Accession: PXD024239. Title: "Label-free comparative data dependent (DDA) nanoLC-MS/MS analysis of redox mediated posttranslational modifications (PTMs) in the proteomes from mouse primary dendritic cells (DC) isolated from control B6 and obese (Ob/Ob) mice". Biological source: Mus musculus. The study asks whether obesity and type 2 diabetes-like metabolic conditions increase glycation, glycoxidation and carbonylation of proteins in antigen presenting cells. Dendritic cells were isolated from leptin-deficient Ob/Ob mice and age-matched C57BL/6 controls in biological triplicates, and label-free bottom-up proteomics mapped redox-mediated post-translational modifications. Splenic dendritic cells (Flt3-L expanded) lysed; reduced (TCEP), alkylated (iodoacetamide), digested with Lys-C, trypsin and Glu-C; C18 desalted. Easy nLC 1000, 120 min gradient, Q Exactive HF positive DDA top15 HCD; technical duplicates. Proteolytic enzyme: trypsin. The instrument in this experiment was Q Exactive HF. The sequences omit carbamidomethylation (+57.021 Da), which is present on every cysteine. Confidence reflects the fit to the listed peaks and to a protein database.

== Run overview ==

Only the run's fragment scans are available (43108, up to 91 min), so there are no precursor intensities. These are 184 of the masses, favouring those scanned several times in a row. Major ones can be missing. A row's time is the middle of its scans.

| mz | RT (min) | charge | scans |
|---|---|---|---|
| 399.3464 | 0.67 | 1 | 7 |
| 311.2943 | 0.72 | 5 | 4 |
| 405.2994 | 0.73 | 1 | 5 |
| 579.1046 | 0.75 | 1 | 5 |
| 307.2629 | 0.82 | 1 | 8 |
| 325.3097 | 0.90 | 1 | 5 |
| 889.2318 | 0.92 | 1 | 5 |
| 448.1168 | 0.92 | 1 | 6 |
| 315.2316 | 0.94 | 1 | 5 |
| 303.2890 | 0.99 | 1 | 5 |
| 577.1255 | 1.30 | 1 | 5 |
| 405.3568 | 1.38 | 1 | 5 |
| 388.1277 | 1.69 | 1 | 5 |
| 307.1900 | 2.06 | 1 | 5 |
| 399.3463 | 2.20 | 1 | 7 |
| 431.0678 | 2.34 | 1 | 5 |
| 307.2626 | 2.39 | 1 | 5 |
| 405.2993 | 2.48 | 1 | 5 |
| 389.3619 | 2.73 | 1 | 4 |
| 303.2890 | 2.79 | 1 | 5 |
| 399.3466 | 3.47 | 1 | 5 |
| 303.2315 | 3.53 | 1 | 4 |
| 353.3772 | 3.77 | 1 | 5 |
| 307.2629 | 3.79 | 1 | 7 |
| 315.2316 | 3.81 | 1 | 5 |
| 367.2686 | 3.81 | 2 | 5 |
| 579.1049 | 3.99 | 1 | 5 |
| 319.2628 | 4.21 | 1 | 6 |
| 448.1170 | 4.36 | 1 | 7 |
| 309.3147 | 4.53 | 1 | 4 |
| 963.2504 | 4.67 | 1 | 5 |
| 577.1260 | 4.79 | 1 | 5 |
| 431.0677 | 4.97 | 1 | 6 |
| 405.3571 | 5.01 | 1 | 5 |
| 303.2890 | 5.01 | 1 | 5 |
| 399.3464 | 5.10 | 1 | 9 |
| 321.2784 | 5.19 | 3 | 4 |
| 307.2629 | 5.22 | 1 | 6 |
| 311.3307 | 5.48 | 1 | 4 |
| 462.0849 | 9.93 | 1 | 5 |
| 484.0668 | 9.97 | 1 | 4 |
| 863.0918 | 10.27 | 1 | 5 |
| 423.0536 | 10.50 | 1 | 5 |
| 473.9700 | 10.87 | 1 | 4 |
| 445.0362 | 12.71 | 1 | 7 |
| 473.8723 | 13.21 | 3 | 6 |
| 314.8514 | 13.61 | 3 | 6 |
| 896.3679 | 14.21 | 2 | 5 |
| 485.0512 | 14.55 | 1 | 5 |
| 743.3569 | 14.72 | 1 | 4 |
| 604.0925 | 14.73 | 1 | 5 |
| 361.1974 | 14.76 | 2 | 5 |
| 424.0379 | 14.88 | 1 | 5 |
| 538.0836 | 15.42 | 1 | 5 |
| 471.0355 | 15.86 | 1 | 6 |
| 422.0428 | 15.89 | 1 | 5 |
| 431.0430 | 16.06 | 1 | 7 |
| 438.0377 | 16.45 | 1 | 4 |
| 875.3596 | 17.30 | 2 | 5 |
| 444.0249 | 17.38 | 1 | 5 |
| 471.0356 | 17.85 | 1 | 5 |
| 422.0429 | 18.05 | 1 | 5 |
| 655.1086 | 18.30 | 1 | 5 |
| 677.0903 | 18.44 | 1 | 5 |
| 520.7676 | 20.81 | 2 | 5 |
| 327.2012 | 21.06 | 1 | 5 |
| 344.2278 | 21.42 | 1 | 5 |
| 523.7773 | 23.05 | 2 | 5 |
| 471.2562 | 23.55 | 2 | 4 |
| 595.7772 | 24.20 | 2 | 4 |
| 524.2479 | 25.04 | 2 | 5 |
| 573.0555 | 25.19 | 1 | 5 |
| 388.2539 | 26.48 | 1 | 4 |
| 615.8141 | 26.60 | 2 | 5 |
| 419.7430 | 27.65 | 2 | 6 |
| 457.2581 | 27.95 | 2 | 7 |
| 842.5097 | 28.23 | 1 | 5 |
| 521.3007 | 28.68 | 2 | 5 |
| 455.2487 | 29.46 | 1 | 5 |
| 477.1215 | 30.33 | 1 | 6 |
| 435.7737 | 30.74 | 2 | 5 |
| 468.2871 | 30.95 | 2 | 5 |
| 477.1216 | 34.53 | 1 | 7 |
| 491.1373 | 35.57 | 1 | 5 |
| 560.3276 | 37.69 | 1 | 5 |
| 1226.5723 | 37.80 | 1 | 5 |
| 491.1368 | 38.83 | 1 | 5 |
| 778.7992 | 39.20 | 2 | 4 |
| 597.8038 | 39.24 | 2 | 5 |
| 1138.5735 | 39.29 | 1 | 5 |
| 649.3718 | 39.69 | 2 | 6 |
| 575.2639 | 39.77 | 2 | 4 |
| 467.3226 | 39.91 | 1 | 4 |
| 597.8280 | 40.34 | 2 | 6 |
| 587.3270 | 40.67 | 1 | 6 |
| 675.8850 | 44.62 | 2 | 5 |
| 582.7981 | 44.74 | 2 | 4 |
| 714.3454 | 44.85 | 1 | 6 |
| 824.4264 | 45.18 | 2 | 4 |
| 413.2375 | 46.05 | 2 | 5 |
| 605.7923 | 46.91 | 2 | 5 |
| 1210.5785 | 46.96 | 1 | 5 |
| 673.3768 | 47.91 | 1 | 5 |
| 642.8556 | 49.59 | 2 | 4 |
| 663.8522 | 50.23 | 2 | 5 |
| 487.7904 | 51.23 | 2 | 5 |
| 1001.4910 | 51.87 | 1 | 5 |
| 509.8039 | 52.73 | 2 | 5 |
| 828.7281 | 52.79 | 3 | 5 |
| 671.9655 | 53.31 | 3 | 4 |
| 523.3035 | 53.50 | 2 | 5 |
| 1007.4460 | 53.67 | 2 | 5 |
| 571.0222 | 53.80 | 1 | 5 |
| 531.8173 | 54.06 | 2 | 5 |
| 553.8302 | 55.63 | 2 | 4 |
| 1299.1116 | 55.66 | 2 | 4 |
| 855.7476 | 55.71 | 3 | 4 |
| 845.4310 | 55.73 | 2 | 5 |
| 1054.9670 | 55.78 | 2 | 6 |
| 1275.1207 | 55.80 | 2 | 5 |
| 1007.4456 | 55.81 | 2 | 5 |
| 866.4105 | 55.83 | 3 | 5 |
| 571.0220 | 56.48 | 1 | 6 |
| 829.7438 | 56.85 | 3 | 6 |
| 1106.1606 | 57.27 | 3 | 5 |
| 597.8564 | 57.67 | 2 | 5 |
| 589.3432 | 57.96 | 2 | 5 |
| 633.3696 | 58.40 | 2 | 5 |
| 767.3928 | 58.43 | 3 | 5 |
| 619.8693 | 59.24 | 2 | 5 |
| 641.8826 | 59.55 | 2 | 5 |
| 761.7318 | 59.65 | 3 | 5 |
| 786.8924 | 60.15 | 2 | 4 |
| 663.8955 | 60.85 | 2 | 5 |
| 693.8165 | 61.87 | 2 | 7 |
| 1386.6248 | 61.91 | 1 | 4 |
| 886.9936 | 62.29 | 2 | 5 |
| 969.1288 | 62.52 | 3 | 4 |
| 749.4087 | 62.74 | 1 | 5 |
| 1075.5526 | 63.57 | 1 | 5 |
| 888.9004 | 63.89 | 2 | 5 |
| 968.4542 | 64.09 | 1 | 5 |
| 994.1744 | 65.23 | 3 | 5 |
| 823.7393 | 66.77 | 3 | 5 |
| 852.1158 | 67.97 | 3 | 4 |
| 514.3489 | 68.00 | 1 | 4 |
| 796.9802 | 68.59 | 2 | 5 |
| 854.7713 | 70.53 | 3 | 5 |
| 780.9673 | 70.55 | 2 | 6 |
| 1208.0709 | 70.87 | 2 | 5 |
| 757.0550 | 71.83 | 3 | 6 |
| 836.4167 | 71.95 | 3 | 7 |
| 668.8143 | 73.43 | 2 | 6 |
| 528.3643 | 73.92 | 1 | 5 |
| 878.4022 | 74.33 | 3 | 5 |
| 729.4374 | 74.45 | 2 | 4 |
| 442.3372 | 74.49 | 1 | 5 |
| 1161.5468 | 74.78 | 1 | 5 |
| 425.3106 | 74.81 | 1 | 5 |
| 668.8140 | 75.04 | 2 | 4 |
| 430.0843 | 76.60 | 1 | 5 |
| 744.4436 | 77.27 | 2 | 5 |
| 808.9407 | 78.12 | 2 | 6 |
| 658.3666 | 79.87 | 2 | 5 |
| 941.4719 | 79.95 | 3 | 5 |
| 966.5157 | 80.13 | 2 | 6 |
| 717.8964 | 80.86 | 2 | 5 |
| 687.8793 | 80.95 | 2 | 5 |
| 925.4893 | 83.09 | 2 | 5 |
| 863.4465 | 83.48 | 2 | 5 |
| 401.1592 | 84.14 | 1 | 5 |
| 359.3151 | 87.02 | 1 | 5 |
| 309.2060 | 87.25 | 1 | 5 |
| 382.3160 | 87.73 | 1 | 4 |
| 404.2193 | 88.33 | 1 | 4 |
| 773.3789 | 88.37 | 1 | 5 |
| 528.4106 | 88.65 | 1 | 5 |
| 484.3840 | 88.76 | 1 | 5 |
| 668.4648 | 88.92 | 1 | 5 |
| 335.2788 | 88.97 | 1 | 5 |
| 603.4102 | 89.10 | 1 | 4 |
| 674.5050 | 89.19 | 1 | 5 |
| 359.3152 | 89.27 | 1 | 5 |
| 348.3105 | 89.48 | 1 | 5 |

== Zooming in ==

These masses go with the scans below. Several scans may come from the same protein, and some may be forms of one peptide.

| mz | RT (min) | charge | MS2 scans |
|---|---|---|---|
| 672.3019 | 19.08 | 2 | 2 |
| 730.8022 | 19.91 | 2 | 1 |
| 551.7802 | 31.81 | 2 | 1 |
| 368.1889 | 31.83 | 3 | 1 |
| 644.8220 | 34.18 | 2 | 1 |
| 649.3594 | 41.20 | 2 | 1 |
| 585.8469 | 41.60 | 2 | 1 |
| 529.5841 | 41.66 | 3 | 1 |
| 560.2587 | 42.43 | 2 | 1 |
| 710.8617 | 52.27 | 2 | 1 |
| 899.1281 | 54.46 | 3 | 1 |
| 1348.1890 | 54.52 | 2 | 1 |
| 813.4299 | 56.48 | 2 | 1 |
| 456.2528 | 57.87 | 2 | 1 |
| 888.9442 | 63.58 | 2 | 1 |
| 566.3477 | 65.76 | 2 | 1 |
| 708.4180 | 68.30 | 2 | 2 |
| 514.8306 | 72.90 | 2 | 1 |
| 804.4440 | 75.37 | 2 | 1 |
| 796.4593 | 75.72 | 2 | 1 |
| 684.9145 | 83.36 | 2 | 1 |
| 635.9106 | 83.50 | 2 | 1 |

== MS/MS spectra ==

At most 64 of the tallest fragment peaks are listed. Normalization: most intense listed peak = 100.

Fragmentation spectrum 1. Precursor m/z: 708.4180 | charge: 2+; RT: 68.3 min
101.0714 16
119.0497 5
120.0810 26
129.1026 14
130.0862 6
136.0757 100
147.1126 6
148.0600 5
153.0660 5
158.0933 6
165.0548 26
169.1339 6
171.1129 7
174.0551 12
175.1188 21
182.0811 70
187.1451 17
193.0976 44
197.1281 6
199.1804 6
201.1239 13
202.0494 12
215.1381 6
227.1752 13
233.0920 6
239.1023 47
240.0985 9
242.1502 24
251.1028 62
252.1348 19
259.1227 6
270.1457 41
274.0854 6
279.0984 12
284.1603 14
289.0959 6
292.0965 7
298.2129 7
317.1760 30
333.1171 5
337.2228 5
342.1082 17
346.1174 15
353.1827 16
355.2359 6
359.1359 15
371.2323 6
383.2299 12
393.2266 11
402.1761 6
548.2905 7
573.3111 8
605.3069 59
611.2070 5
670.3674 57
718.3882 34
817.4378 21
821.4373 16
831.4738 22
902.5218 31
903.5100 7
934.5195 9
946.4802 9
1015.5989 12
Match: VSTIIAILGCQLK
Assignment confidence: 99%
Competing matches: none
From: WD repeat- and FYVE domain-containing protein 4 (Wdfy4, E9Q2M9)
Fragment matches:
| m/z | ion |
|---|---|
| 147.11 | y1 |
| 548.29 | y4 |
| 605.31 | y5 |
| 718.39 | y6 |
| 831.47 | y7 |
| 902.52 | y8 |
| 1015.60 | y9 |
| 129.10 | y1-H2O |
| 130.09 | y1-NH3 |
| 371.23 | y3-NH3 |
| 270.15 | b3-H2O |
| 383.23 | b4-H2O |
| 298.21 | IIA internal |
| 346.12 | GCQ internal |
| 355.24 | AILG internal |
| 101.07 | imm Q |
Another precursor seems to contribute: WGDIEFPPPFGR, charge 2, m/z 709.35; its peaks: y1 175.12, b3 359.14, y5 573.31, y6 670.37, y7 817.44, y8 946.48

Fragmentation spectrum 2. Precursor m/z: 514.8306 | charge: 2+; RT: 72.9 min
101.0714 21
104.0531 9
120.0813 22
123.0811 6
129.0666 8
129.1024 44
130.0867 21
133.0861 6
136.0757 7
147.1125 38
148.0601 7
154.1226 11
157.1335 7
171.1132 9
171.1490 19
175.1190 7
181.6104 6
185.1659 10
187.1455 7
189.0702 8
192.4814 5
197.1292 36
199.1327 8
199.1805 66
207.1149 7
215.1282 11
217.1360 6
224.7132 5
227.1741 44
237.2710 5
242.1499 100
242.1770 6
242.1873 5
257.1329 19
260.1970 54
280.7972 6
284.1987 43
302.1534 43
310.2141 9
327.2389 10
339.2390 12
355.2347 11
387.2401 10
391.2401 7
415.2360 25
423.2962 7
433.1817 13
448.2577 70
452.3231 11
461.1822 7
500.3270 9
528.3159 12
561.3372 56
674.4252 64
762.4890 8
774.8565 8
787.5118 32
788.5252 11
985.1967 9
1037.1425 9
Match: GALLLLGMLK
Assignment confidence: 99%
Competing matches: none
From: WD repeat- and FYVE domain-containing protein 4 (Wdfy4, E9Q2M9)
Fragment matches:
| m/z | ion |
|---|---|
| 147.11 | y1 |
| 260.20 | y2 |
| 391.24 | y3 |
| 448.26 | y4 |
| 561.34 | y5 |
| 674.43 | y6 |
| 787.51 | y7 |
| 129.07 | b2 |
| 242.15 | b3 |
| 355.23 | b4 |
| 129.10 | y1-H2O |
| 130.09 | y1-NH3 |
| 242.19 | y2-H2O |
| 101.07 | a2 |
| 327.24 | a4 |
| 171.11 | LG internal |
| 189.07 | GM internal |
| 199.18 | LL-CO internal |
| 227.17 | LL internal |
| 284.20 | LLG internal |
| 302.15 | LGM internal |
| 415.24 | LLGM internal |
| 104.05 | imm M |

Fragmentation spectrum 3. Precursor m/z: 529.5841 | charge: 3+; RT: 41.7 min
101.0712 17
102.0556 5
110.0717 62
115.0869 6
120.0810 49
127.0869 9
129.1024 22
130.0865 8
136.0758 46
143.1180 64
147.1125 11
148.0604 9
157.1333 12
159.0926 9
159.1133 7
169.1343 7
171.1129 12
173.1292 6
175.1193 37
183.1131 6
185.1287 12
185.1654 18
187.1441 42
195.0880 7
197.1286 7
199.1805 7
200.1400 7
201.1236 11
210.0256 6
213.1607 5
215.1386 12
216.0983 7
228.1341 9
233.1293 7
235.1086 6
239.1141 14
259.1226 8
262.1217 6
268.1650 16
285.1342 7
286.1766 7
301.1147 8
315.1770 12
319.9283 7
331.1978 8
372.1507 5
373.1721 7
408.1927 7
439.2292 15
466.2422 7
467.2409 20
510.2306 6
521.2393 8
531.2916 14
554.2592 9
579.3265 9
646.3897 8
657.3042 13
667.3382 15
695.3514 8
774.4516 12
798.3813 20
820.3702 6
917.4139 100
Match: AVNTFHPYFYGDR
Assignment confidence: 99%
Competing matches: none
From: WD repeat- and FYVE domain-containing protein 4 (Wdfy4, E9Q2M9)
Fragment matches:
| m/z | ion |
|---|---|
| 175.12 | y1 |
| 510.23 | y4 |
| 657.30 | y5 |
| 820.37 | y6 |
| 917.41 | y7 |
| 171.11 | b2 |
| 143.12 | a2 |
| 216.10 | NT internal |
| 285.13 | FH internal |
| 408.19 | PYF internal |
| 110.07 | imm H |
| 120.08 | imm F |
| 136.08 | imm Y |

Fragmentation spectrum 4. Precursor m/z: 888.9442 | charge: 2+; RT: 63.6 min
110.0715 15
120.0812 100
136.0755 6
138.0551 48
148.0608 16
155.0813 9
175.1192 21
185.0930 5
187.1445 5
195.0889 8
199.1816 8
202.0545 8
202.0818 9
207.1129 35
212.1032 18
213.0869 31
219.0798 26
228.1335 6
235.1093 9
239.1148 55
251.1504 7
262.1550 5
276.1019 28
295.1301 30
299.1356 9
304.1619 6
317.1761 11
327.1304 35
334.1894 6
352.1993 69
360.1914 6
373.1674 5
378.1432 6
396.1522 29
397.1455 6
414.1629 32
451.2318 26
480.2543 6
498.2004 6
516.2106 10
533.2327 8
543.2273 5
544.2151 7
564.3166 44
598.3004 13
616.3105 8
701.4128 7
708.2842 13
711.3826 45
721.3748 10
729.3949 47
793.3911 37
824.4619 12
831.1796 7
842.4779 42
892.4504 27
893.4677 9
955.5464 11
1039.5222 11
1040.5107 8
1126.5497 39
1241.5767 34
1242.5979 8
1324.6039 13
Match: THLYTLILNPDNSFE
Assignment confidence: 99%
Competing matches: none
From: Calnexin (Canx, P35564)
Fragment matches:
| m/z | ion |
|---|---|
| 148.06 | y1 |
| 295.13 | y2 |
| 708.28 | y6 |
| 239.11 | b2 |
| 352.20 | b3 |
| 616.31 | b5 |
| 729.39 | b6 |
| 842.48 | b7 |
| 334.19 | b3-H2O |
| 598.30 | b5-H2O |
| 711.38 | b6-H2O |
| 824.46 | b7-H2O |
| 327.13 | NPD internal |
| 414.16 | PDNS internal |
| 110.07 | imm H |
| 120.08 | imm F |
| 136.08 | imm Y |

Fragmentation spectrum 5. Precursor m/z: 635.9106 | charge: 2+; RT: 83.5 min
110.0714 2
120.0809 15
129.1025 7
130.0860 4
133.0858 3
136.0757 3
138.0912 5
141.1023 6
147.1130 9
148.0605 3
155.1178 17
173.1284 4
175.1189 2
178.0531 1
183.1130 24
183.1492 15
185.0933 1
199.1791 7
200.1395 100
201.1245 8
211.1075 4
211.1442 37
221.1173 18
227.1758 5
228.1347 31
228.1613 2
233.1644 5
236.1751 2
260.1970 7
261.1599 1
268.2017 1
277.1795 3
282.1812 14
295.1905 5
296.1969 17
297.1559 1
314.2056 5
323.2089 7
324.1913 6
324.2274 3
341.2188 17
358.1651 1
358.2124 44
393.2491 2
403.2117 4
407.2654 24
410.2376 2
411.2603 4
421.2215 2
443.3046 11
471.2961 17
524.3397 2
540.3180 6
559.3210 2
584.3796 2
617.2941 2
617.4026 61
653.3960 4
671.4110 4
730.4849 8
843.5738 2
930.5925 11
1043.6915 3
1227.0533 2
Match: NLLSLLPLFLK
Assignment confidence: 99%
Competing matches: none
From: WD repeat- and FYVE domain-containing protein 4 (Wdfy4, E9Q2M9)
Fragment matches:
| m/z | ion |
|---|---|
| 147.11 | y1 |
| 260.20 | y2 |
| 407.27 | y3 |
| 617.40 | y5 |
| 730.48 | y6 |
| 843.57 | y7 |
| 1043.69 | y9 |
| 228.13 | b2 |
| 341.22 | b3 |
| 129.10 | y1-H2O |
| 130.09 | y1-NH3 |
| 211.11 | b2-NH3 |
| 323.21 | b3-H2O |
| 324.19 | b3-NH3 |
| 410.24 | b4-H2O |
| 200.14 | a2 |
| 173.13 | LS-CO internal |
| 183.11 | LS-H2O internal |
| 183.15 | LP-CO internal |
| 199.18 | LL-CO internal |
| 201.12 | LS internal |
| 211.14 | LP internal |
| 227.18 | LL internal |
| 233.16 | LF-CO internal |
| 261.16 | LF internal |
| 296.20 | LLS-H2O internal |
| 314.21 | LLS internal |
| 324.23 | LLP internal |
| 358.21 | PLF internal |
| 411.26 | SLLP internal |
| 471.30 | LPLF internal |
| 120.08 | imm F |

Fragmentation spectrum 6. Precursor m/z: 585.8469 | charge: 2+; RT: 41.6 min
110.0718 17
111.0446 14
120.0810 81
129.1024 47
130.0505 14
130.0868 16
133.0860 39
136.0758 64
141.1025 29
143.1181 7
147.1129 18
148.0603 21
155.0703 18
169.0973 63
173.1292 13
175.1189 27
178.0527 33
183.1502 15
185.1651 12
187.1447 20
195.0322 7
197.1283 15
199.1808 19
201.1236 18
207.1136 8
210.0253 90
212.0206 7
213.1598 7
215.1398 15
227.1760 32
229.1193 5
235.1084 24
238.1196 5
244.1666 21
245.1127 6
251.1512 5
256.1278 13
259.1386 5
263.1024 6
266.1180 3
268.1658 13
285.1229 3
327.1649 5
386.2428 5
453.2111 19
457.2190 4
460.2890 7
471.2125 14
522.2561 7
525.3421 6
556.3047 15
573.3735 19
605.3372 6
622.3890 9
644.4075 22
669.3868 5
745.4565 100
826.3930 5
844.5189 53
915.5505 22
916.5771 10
Match: ASPAVTALAITR
Assignment confidence: 99%
Competing matches: none
From: WD repeat- and FYVE domain-containing protein 4 (Wdfy4, E9Q2M9)
Fragment matches:
| m/z | ion |
|---|---|
| 175.12 | y1 |
| 460.29 | y4 |
| 573.37 | y5 |
| 644.41 | y6 |
| 745.46 | y7 |
| 844.52 | y8 |
| 915.55 | y9 |
| 256.13 | b3 |
| 327.16 | b4 |
| 259.14 | y2-NH3 |
| 238.12 | b3-H2O |
| 268.17 | PAV internal |

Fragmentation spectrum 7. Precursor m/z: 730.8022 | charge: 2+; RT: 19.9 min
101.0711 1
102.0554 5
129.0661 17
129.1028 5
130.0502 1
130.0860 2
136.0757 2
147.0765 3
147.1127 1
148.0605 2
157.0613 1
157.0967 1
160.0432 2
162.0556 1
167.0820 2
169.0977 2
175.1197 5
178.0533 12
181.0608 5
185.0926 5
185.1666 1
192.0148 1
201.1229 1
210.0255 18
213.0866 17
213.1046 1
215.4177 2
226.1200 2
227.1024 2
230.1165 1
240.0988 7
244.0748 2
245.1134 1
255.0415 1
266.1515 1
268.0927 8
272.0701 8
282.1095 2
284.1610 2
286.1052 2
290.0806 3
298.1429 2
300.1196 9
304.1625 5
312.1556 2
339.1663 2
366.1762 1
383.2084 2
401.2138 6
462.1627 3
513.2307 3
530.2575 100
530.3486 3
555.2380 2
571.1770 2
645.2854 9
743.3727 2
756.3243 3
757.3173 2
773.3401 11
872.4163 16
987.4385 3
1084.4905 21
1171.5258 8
Match: ECSPDVQDPERE
Assignment confidence: 99%
Competing matches: none
From: WD repeat- and FYVE domain-containing protein 4 (Wdfy4, E9Q2M9)
Fragment matches:
| m/z | ion |
|---|---|
| 148.06 | y1 |
| 304.16 | y2 |
| 530.26 | y4 |
| 645.29 | y5 |
| 773.34 | y6 |
| 872.42 | y7 |
| 987.44 | y8 |
| 1084.49 | y9 |
| 1171.53 | y10 |
| 290.08 | b2 |
| 130.05 | y1-H2O |
| 513.23 | y4-NH3 |
| 272.07 | b2-H2O |
| 571.18 | b5-H2O |
| 102.06 | a1 |
| 157.10 | SP-CO internal |
| 167.08 | SP-H2O internal |
| 185.09 | SP internal |
| 213.09 | PD internal |
| 227.10 | PE internal |
| 282.11 | SPD-H2O internal |
| 300.12 | SPD internal |
| 312.16 | PDV internal |
| 555.24 | PDVQD internal |
| 101.07 | imm Q |

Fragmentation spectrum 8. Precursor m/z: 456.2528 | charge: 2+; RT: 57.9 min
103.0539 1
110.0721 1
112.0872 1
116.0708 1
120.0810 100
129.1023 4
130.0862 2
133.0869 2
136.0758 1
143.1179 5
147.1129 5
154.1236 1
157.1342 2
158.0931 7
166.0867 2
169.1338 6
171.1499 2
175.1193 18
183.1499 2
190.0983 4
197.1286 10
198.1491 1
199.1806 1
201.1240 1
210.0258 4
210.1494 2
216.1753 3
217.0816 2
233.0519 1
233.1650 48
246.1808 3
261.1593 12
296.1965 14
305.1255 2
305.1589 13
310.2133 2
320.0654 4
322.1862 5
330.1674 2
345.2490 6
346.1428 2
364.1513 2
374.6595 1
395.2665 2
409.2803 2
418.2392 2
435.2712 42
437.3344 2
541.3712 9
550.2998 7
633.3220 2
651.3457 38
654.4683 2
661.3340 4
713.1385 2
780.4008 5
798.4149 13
Match: LFTDIFR
Assignment confidence: 99%
Competing matches: none
From: WD repeat- and FYVE domain-containing protein 4 (Wdfy4, E9Q2M9)
Fragment matches:
| m/z | ion |
|---|---|
| 175.12 | y1 |
| 322.19 | y2 |
| 435.27 | y3 |
| 550.30 | y4 |
| 651.35 | y5 |
| 798.41 | y6 |
| 261.16 | b2 |
| 158.09 | y1-NH3 |
| 305.16 | y2-NH3 |
| 780.40 | y6-H2O |
| 233.17 | a2 |
| 217.08 | TD internal |
| 330.17 | TDI internal |
| 364.15 | FTD internal |
| 112.09 | imm R-NH3 |
| 120.08 | imm F |

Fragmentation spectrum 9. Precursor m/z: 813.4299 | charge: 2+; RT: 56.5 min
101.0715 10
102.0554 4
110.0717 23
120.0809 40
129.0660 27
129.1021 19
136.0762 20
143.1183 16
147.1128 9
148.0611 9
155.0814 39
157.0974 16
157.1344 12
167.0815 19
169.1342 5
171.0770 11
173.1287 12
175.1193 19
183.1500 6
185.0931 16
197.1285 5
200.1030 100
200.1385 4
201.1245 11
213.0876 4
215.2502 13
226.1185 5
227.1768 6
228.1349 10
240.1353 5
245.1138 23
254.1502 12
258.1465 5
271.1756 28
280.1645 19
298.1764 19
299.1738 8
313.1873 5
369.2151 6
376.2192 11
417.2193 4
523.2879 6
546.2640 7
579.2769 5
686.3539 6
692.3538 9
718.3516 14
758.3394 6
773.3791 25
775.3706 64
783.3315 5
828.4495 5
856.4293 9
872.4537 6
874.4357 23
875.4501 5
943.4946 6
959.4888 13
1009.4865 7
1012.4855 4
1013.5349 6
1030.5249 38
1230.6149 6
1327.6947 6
Match: AGAVPSLASVSYFTQK
Assignment confidence: 99%
Competing matches: none
From: WD repeat- and FYVE domain-containing protein 4 (Wdfy4, E9Q2M9)
Fragment matches:
| m/z | ion |
|---|---|
| 147.11 | y1 |
| 376.22 | y3 |
| 523.29 | y4 |
| 686.35 | y5 |
| 773.38 | y6 |
| 872.45 | y7 |
| 959.49 | y8 |
| 1030.52 | y9 |
| 1230.61 | y11 |
| 1327.69 | y12 |
| 129.07 | b2 |
| 200.10 | b3 |
| 299.17 | b4 |
| 129.10 | y1-H2O |
| 258.15 | y2-NH3 |
| 101.07 | a2 |
| 271.18 | a4 |
| 228.13 | GAV internal |
| 280.16 | PSL-H2O internal |
| 298.18 | PSL internal |
| 369.22 | PSLA internal |
| 120.08 | imm F |
| 136.08 | imm Y |

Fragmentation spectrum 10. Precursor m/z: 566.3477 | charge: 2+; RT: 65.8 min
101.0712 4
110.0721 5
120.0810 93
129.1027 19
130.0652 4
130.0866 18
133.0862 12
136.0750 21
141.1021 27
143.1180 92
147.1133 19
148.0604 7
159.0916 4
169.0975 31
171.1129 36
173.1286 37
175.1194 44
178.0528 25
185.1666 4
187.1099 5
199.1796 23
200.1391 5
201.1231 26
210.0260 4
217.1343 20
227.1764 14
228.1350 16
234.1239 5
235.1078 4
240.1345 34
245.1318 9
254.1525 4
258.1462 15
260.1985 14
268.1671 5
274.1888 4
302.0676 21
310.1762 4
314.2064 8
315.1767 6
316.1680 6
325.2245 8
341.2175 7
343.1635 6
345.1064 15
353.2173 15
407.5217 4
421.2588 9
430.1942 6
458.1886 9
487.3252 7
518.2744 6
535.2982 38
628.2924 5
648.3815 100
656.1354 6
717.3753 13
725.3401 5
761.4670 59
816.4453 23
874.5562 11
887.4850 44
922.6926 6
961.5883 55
Match: AVSLILNFVR
Assignment confidence: 99%
Competing matches: none
From: WD repeat- and FYVE domain-containing protein 4 (Wdfy4, E9Q2M9)
Fragment matches:
| m/z | ion |
|---|---|
| 175.12 | y1 |
| 274.19 | y2 |
| 421.26 | y3 |
| 535.30 | y4 |
| 648.38 | y5 |
| 761.47 | y6 |
| 874.56 | y7 |
| 961.59 | y8 |
| 171.11 | b2 |
| 258.15 | b3 |
| 518.27 | y4-NH3 |
| 240.13 | b3-H2O |
| 353.22 | b4-H2O |
| 143.12 | a2 |
| 169.10 | VS-H2O internal |
| 173.13 | SL-CO internal |
| 187.11 | VS internal |
| 199.18 | LI-CO internal |
| 200.14 | LN-CO internal |
| 201.12 | SL internal |
| 227.18 | LI internal |
| 228.14 | LN internal |
| 314.21 | SLI internal |
| 341.22 | ILN internal |
| 120.08 | imm F |

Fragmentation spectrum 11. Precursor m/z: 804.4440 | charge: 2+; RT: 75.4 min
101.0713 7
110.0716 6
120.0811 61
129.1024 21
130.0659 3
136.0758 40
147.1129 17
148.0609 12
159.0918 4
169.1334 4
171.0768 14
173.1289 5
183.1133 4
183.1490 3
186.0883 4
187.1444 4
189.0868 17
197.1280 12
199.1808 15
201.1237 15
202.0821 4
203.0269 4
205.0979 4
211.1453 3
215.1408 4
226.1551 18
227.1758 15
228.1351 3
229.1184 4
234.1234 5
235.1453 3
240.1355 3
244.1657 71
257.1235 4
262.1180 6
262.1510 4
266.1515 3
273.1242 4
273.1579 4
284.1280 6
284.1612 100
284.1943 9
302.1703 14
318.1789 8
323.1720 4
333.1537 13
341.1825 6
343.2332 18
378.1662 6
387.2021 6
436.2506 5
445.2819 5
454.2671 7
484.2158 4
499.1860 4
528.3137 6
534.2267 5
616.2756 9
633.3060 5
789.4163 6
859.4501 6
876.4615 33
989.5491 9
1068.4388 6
Match: STILGFISNFGQVPK
Assignment confidence: 99%
Competing matches: none
From: WD repeat- and FYVE domain-containing protein 4 (Wdfy4, E9Q2M9)
Fragment matches:
| m/z | ion |
|---|---|
| 147.11 | y1 |
| 244.17 | y2 |
| 343.23 | y3 |
| 528.31 | y5 |
| 789.42 | y7 |
| 876.46 | y8 |
| 989.55 | y9 |
| 189.09 | b2 |
| 302.17 | b3 |
| 129.10 | y1-H2O |
| 226.16 | y2-H2O |
| 171.08 | b2-H2O |
| 284.16 | b3-H2O |
| 454.27 | b5-H2O |
| 169.13 | VP-CO internal |
| 173.13 | IS-CO internal |
| 183.11 | IS-H2O internal |
| 186.09 | GQ internal |
| 187.14 | TI-CO internal |
| 197.13 | VP internal |
| 199.18 | IL-CO internal |
| 201.12 | IS internal |
| 202.08 | SN internal |
| 205.10 | GF internal |
| 215.14 | TI internal |
| 227.18 | IL internal |
| 228.14 | QV internal |
| 234.12 | NF-CO internal |
| 262.12 | NF internal |
| 284.19 | ILG internal |
| 318.18 | LGF internal |
| 333.15 | FGQ internal |
| 101.07 | imm Q |
| 120.08 | imm F |

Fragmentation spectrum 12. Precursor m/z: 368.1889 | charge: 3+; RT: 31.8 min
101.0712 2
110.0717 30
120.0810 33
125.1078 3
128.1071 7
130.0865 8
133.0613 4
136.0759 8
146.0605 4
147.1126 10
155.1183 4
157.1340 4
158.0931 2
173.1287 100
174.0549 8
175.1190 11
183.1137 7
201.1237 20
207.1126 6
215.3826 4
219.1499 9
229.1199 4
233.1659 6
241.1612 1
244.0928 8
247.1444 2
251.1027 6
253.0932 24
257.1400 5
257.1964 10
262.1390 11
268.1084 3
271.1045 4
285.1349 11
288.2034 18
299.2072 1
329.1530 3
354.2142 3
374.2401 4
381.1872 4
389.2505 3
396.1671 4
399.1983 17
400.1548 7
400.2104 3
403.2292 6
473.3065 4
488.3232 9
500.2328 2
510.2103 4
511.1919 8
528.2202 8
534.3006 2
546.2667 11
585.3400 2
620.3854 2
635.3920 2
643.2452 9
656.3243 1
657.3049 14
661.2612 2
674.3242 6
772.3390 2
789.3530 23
Match: LSLDQFHDK
Assignment confidence: 99%
Competing matches: none
From: Calnexin (Canx, P35564)
Fragment matches:
| m/z | ion |
|---|---|
| 147.11 | y1 |
| 262.14 | y2 |
| 399.20 | y3 |
| 546.27 | y4 |
| 674.32 | y5 |
| 789.35 | y6 |
| 201.12 | b2 |
| 130.09 | y1-NH3 |
| 381.19 | y3-H2O |
| 657.30 | y5-NH3 |
| 329.15 | y5-NH3++ |
| 183.11 | b2-H2O |
| 173.13 | a2 |
| 229.12 | LD internal |
| 244.09 | DQ internal |
| 253.09 | HD internal |
| 257.14 | FH-CO internal |
| 285.13 | FH internal |
| 528.22 | DQFH internal |
| 101.07 | imm Q |
| 110.07 | imm H |
| 120.08 | imm F |

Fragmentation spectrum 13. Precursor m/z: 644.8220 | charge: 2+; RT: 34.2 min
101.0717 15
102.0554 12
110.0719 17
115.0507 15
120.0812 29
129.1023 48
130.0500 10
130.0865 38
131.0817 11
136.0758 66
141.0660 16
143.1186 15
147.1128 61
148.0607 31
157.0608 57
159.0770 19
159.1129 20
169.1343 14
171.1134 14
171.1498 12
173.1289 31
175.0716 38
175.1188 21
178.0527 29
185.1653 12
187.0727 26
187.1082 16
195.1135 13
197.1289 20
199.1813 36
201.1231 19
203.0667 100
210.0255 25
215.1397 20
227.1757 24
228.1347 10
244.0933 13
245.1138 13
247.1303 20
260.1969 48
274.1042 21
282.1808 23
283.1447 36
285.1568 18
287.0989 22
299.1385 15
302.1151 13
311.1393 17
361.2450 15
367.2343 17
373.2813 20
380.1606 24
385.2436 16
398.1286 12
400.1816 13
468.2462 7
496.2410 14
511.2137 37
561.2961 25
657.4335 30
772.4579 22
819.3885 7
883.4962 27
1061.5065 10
Match: SDADQDGNLLLK
Assignment confidence: 99%
Competing matches: none
From: WD repeat- and FYVE domain-containing protein 4 (Wdfy4, E9Q2M9)
Fragment matches:
| m/z | ion |
|---|---|
| 147.11 | y1 |
| 260.20 | y2 |
| 373.28 | y3 |
| 657.43 | y6 |
| 772.46 | y7 |
| 203.07 | b2 |
| 274.10 | b3 |
| 129.10 | y1-H2O |
| 130.09 | y1-NH3 |
| 883.50 | y8-NH3 |
| 175.07 | a2 |
| 285.16 | GNL internal |
| 287.10 | DGN internal |
| 400.18 | DGNL internal |
| 101.07 | imm Q |

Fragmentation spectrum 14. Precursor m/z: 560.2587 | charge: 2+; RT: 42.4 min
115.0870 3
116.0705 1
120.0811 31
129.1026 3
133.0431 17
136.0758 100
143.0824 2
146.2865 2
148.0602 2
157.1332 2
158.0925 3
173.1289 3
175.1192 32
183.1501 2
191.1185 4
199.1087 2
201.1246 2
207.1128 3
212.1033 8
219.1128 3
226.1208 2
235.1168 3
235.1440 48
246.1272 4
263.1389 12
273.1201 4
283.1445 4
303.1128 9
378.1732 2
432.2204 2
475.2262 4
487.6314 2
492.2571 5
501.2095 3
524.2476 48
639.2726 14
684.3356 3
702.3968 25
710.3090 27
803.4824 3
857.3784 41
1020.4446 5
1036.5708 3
Match: VYFADSFDR
Assignment confidence: 99%
Competing matches: none
From: Calnexin (Canx, P35564)
Fragment matches:
| m/z | ion |
|---|---|
| 175.12 | y1 |
| 524.25 | y4 |
| 639.27 | y5 |
| 710.31 | y6 |
| 857.38 | y7 |
| 1020.44 | y8 |
| 263.14 | b2 |
| 158.09 | y1-NH3 |
| 273.12 | y2-NH3 |
| 235.14 | a2 |
| 191.12 | FA-CO internal |
| 219.11 | FA internal |
| 120.08 | imm F |
| 136.08 | imm Y |

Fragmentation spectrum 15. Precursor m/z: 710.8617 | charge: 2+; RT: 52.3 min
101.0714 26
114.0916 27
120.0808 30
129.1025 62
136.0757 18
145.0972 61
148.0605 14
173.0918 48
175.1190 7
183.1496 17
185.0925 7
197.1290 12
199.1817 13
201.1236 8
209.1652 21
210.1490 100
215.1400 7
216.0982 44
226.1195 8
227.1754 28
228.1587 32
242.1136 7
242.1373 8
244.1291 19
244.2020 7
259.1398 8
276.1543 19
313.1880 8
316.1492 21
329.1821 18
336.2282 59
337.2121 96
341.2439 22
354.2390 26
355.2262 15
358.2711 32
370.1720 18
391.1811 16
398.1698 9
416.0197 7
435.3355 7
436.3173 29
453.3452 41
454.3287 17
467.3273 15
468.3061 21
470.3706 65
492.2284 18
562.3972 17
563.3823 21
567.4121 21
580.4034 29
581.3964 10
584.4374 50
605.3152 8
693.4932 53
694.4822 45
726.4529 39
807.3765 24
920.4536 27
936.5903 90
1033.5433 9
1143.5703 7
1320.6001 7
Match: TASQLLSDLTDKE
Assignment confidence: 99%
Competing matches: none
From: DNA repair protein RAD50 (Rad50, P70388)
Fragment matches:
| m/z | ion |
|---|---|
| 148.06 | y1 |
| 276.15 | y2 |
| 391.18 | y3 |
| 492.23 | y4 |
| 605.32 | y5 |
| 807.38 | y7 |
| 920.45 | y8 |
| 1033.54 | y9 |
| 173.09 | b2 |
| 1143.57 | y10-H2O |
| 242.11 | b3-H2O |
| 370.17 | b4-H2O |
| 145.10 | a2 |
| 101.07 | imm Q |

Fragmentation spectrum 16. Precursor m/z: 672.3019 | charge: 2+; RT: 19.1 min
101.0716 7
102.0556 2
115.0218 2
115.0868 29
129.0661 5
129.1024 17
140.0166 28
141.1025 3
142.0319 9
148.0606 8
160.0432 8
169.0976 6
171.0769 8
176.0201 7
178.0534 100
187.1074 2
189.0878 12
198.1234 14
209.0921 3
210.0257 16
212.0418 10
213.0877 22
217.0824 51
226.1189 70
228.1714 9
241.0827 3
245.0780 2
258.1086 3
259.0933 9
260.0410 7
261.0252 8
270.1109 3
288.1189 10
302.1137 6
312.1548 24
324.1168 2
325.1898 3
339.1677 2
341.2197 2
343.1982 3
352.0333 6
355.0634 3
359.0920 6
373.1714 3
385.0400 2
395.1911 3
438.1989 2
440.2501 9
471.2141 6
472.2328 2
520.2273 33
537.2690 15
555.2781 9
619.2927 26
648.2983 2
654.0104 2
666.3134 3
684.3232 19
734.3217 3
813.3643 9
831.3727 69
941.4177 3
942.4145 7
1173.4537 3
Match: TDAPQPDVKDEE
Assignment confidence: 99%
Competing matches: none
From: Calnexin (Canx, P35564)
Fragment matches:
| m/z | ion |
|---|---|
| 148.06 | y1 |
| 520.23 | y4 |
| 619.29 | y5 |
| 734.32 | y6 |
| 831.37 | y7 |
| 217.08 | b2 |
| 288.12 | b3 |
| 259.09 | y2-H2O |
| 813.36 | y7-H2O |
| 941.42 | y8-H2O |
| 942.41 | y8-NH3 |
| 471.21 | y8-H2O++ |
| 270.11 | b3-H2O |
| 189.09 | a2 |
| 312.15 | PDV internal |
| 343.20 | DVK internal |
| 373.17 | KDE internal |
| 438.20 | PQPD internal |
| 440.25 | PDVK internal |
| 537.27 | PQPDV internal |
| 555.28 | PDVKD internal |
| 684.32 | PDVKDE internal |
| 101.07 | imm Q |
| 102.06 | imm E |

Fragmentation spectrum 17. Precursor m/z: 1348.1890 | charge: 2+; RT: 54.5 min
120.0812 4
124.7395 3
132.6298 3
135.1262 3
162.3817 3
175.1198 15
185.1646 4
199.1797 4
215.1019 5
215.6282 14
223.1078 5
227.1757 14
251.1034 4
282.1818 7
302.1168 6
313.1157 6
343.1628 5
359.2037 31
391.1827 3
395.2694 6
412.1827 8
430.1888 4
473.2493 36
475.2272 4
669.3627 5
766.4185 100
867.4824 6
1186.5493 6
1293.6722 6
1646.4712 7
Match: ILVDQSVVNSGNLLNDM[+15.9949]TPPVNPSR
Assignment confidence: 90%
Competing matches: none
From: Calnexin (Canx, P35564)
Fragment matches:
| m/z | ion |
|---|---|
| 175.12 | y1 |
| 359.20 | y3 |
| 473.25 | y4 |
| 669.36 | y6 |
| 766.42 | y7 |
| 867.48 | y8 |
| 227.18 | b2 |
| 199.18 | a2 |
| 215.10 | VD internal |
| 343.16 | VDQ internal |

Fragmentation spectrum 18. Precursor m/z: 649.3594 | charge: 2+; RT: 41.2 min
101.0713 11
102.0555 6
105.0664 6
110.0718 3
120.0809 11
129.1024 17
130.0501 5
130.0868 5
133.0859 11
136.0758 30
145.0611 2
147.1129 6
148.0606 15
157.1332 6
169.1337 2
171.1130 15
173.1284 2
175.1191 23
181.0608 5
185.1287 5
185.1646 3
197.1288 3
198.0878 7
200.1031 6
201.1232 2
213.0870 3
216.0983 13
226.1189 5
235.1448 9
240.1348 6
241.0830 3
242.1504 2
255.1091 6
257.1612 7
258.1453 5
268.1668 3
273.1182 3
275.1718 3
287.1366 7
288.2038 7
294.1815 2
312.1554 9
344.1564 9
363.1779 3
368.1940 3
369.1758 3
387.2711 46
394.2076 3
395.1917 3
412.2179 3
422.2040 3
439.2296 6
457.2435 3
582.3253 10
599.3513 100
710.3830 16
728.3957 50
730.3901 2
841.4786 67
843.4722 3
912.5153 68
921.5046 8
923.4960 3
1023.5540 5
Match: LGSQAIEPDVLR
Assignment confidence: 99%
Competing matches: none
From: WD repeat- and FYVE domain-containing protein 4 (Wdfy4, E9Q2M9)
Fragment matches:
| m/z | ion |
|---|---|
| 175.12 | y1 |
| 288.20 | y2 |
| 387.27 | y3 |
| 599.35 | y5 |
| 728.40 | y6 |
| 841.48 | y7 |
| 912.52 | y8 |
| 171.11 | b2 |
| 258.15 | b3 |
| 457.24 | b5 |
| 582.33 | y5-NH3 |
| 710.38 | y6-H2O |
| 1023.55 | y9-NH3 |
| 240.13 | b3-H2O |
| 368.19 | b4-H2O |
| 369.18 | b4-NH3 |
| 439.23 | b5-H2O |
| 145.06 | GS internal |
| 157.13 | AI-CO internal |
| 185.13 | AI internal |
| 198.09 | SQ-H2O internal |
| 200.10 | QA internal |
| 213.09 | PD internal |
| 216.10 | SQ internal |
| 255.11 | GSQ-H2O internal |
| 273.12 | GSQ internal |
| 287.14 | SQA internal |
| 312.16 | PDV internal |
| 344.16 | GSQA internal |
| 101.07 | imm Q |
| 102.06 | imm E |

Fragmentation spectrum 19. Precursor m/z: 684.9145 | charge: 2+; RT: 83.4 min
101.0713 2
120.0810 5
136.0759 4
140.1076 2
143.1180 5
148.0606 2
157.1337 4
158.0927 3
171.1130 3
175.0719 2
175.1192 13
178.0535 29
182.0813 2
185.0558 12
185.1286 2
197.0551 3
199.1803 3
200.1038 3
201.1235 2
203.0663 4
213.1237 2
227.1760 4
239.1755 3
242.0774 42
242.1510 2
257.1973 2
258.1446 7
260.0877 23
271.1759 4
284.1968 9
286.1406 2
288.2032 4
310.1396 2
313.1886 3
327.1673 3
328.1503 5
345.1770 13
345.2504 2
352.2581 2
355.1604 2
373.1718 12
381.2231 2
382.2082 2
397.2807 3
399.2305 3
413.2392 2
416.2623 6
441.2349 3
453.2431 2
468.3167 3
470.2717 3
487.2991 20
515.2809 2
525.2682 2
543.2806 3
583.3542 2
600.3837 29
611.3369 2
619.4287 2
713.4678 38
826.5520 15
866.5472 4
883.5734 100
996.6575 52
Match: DSGLLGLLLAQLR
Assignment confidence: 99%
Competing matches: none
From: WD repeat- and FYVE domain-containing protein 4 (Wdfy4, E9Q2M9)
Fragment matches:
| m/z | ion |
|---|---|
| 175.12 | y1 |
| 288.20 | y2 |
| 416.26 | y3 |
| 487.30 | y4 |
| 600.38 | y5 |
| 713.47 | y6 |
| 826.55 | y7 |
| 883.57 | y8 |
| 996.66 | y9 |
| 203.07 | b2 |
| 260.09 | b3 |
| 373.17 | b4 |
| 543.28 | b6 |
| 158.09 | y1-NH3 |
| 271.18 | y2-NH3 |
| 470.27 | y4-NH3 |
| 583.35 | y5-NH3 |
| 866.55 | y8-NH3 |
| 185.06 | b2-H2O |
| 242.08 | b3-H2O |
| 355.16 | b4-H2O |
| 525.27 | b6-H2O |
| 175.07 | a2 |
| 345.18 | a4 |
| 515.28 | a6 |
| 143.12 | GL-CO internal |
| 157.13 | LA-CO internal |
| 171.11 | GL internal |
| 185.13 | LA internal |
| 199.18 | LL-CO internal |
| 200.10 | AQ internal |
| 227.18 | LL internal |
| 242.15 | QL internal |
| 258.14 | SGL internal |
| 284.20 | GLL internal |
| 313.19 | LAQ internal |
| 397.28 | LLGL internal |
| 101.07 | imm Q |

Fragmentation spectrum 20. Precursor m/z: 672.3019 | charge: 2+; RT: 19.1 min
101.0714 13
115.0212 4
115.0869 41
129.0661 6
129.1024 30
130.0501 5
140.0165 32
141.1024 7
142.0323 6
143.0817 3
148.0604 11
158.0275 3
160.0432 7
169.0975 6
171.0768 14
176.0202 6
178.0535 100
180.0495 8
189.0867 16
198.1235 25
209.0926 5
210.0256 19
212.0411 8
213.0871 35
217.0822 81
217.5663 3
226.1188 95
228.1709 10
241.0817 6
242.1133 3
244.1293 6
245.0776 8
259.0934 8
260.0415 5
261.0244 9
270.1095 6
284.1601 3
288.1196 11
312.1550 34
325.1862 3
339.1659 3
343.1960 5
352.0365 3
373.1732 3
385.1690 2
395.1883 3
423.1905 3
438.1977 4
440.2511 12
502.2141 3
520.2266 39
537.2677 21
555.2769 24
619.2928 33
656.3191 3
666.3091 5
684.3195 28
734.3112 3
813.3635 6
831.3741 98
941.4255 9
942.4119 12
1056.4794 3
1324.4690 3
The same precursor as scan 16 and at about the same time. The peaks in common include scan 16's b2, b3, y1, y4, y5, y6 and y7.
Match: TDAPQPDVKDEE
Assignment confidence: 99%
Competing matches: none
From: Calnexin (Canx, P35564)
Fragment matches:
| m/z | ion |
|---|---|
| 148.06 | y1 |
| 520.23 | y4 |
| 619.29 | y5 |
| 734.31 | y6 |
| 831.37 | y7 |
| 1056.48 | y9 |
| 217.08 | b2 |
| 288.12 | b3 |
| 385.17 | b4 |
| 130.05 | y1-H2O |
| 259.09 | y2-H2O |
| 502.21 | y4-H2O |
| 813.36 | y7-H2O |
| 941.43 | y8-H2O |
| 942.41 | y8-NH3 |
| 270.11 | b3-H2O |
| 189.09 | a2 |
| 312.16 | PDV internal |
| 343.20 | DVK internal |
| 373.17 | KDE internal |
| 438.20 | PQPD internal |
| 440.25 | PDVK internal |
| 537.27 | PQPDV internal |
| 555.28 | PDVKD internal |
| 684.32 | PDVKDE internal |
| 101.07 | imm Q |

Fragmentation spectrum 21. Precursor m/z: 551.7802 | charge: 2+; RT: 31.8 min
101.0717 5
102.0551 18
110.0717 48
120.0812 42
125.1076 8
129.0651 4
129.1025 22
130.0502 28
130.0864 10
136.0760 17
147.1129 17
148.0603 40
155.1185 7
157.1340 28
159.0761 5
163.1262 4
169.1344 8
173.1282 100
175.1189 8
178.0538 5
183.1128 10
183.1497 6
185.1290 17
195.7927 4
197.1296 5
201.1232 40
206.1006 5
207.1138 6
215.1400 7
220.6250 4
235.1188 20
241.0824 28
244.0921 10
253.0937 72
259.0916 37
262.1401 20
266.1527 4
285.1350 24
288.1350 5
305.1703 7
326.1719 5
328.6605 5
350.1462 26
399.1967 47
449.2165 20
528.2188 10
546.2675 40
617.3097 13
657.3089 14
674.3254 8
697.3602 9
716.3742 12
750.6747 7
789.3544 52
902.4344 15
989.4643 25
The same neutral mass as scan 12, in a different charge state and at about the same time. The peaks in common include scan 12's b2, y1, y2, y3, y4, y5 and y6.
Match: LSLDQFHDK
Assignment confidence: 99%
Competing matches: none
From: Calnexin (Canx, P35564)
Fragment matches:
| m/z | ion |
|---|---|
| 147.11 | y1 |
| 262.14 | y2 |
| 399.20 | y3 |
| 546.27 | y4 |
| 674.33 | y5 |
| 789.35 | y6 |
| 902.43 | y7 |
| 989.46 | y8 |
| 201.12 | b2 |
| 129.10 | y1-H2O |
| 130.09 | y1-NH3 |
| 328.66 | y5-H2O++ |
| 183.11 | b2-H2O |
| 173.13 | a2 |
| 244.09 | DQ internal |
| 253.09 | HD internal |
| 285.14 | FH internal |
| 528.22 | DQFH internal |
| 101.07 | imm Q |
| 110.07 | imm H |
| 120.08 | imm F |

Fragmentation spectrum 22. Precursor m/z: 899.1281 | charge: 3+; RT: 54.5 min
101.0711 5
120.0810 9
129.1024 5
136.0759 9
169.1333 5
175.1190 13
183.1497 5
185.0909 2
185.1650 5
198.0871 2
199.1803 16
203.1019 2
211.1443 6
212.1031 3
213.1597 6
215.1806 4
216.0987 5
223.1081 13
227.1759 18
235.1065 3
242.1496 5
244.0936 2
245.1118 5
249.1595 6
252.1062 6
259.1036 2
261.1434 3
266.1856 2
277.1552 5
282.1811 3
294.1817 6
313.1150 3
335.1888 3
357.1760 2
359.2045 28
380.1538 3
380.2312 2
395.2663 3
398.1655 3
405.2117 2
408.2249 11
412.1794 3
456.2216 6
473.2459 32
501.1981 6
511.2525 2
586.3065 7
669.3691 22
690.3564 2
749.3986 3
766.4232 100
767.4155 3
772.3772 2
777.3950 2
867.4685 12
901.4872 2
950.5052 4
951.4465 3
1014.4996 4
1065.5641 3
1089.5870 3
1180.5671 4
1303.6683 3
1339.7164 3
Same neutral mass as scan 17, at another charge and at about the same time. The peaks in common include scan 17's b2, y1, y3, y4, y6, y7 and y8.
Match: ILVDQSVVNSGNLLNDM[+15.9949]TPPVNPSR
Assignment confidence: 90%
Competing matches: none
From: Calnexin (Canx, P35564)
Fragment matches:
| m/z | ion |
|---|---|
| 175.12 | y1 |
| 359.20 | y3 |
| 473.25 | y4 |
| 669.37 | y6 |
| 335.19 | y6++ |
| 766.42 | y7 |
| 867.47 | y8 |
| 1014.50 | y9 |
| 227.18 | b2 |
| 1339.72 | b13 |
| 456.22 | y4-NH3 |
| 749.40 | y7-NH3 |
| 950.51 | y9-CH4SO |
| 199.18 | a2 |
| 185.09 | PS internal |
| 185.17 | LV-CO internal |
| 198.09 | QS-H2O internal |
| 212.10 | NP internal |
| 213.16 | LV internal |
| 216.10 | QS internal |
| 244.09 | DQ internal |
| 259.10 | NSG internal |
| 294.18 | PPV internal |
| 408.22 | PPVN internal |
| 101.07 | imm Q |

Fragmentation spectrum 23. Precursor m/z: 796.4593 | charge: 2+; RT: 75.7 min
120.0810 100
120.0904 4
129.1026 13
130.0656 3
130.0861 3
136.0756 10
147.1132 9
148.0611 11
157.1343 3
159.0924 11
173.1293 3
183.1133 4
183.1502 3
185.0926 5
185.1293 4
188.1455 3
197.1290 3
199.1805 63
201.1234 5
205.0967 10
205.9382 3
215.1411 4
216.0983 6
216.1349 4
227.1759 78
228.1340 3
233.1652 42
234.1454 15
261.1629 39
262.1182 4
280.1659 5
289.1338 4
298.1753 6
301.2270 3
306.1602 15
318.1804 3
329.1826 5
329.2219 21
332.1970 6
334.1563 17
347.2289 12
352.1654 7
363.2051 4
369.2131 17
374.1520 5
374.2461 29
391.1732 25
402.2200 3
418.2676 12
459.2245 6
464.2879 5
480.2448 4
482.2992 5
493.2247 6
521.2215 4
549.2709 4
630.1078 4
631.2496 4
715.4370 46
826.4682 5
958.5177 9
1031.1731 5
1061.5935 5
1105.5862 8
Match: LLFLFNEPSLALSK
Assignment confidence: 99%
Competing matches: none
From: WD repeat- and FYVE domain-containing protein 4 (Wdfy4, E9Q2M9)
Fragment matches:
| m/z | ion |
|---|---|
| 147.11 | y1 |
| 234.15 | y2 |
| 347.23 | y3 |
| 418.27 | y4 |
| 715.44 | y7 |
| 958.52 | y9 |
| 1105.59 | y10 |
| 227.18 | b2 |
| 374.25 | b3 |
| 129.10 | y1-H2O |
| 130.09 | y1-NH3 |
| 216.13 | y2-H2O |
| 329.22 | y3-H2O |
| 826.47 | y8-H2O |
| 199.18 | a2 |
| 157.13 | LA-CO internal |
| 173.13 | SL-CO internal |
| 183.11 | SL-H2O internal |
| 185.09 | PS internal |
| 185.13 | LA internal |
| 201.12 | SL internal |
| 233.17 | LF-CO internal |
| 261.16 | LF internal |
| 262.12 | FN internal |
| 280.17 | PSL-H2O internal |
| 298.18 | PSL internal |
| 369.21 | PSLA internal |
| 482.30 | PSLAL internal |
| 120.08 | imm F |

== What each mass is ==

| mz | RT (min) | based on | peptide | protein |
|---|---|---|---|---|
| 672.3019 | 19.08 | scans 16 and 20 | TDAPQPDVKDEE | Canx |
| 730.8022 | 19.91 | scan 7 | ECSPDVQDPERE | Wdfy4 |
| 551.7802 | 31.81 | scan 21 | LSLDQFHDK | Canx |
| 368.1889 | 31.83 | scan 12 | LSLDQFHDK | Canx |
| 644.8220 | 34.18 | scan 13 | SDADQDGNLLLK | Wdfy4 |
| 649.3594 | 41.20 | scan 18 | LGSQAIEPDVLR | Wdfy4 |
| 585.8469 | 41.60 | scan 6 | ASPAVTALAITR | Wdfy4 |
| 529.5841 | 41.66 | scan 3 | AVNTFHPYFYGDR | Wdfy4 |
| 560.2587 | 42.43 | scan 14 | VYFADSFDR | Canx |
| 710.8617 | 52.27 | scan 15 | TASQLLSDLTDKE | Rad50 |
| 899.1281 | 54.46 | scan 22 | ILVDQSVVNSGNLLNDM[+15.9949]TPPVNPSR | Canx |
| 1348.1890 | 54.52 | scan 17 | ILVDQSVVNSGNLLNDM[+15.9949]TPPVNPSR | Canx |
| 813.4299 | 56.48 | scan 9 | AGAVPSLASVSYFTQK | Wdfy4 |
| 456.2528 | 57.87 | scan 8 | LFTDIFR | Wdfy4 |
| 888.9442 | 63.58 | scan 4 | THLYTLILNPDNSFE | Canx |
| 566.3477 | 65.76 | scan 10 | AVSLILNFVR | Wdfy4 |
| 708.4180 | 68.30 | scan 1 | VSTIIAILGCQLK | Wdfy4 |
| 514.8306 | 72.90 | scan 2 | GALLLLGMLK | Wdfy4 |
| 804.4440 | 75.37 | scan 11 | STILGFISNFGQVPK | Wdfy4 |
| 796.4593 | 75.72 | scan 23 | LLFLFNEPSLALSK | Wdfy4 |
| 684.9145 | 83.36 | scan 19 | DSGLLGLLLAQLR | Wdfy4 |
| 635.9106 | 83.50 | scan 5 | NLLSLLPLFLK | Wdfy4 |

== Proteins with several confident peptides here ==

- Scans 1, 2, 3, 5, 6, 7, 8, 9, 10, 11, 13, 18, 19 and 23: 14 peptides of WD repeat- and FYVE domain-containing protein 4 (Wdfy4, E9Q2M9). These scans cover residues 68-78, 131-142, 287-296, 499-518, 531-542, 911-922, 1506-1532, 1759-1768, 1945-1960, 2770-2782, 2795-2809 and 3151-3162 of its 3183 residues.
- Scans 4, 12, 14, 16, 17, 20, 21 and 22: 5 peptides of Calnexin (Canx, P35564). These scans cover residues 70-78, 175-183, 236-275 and 518-529 of its 591 residues.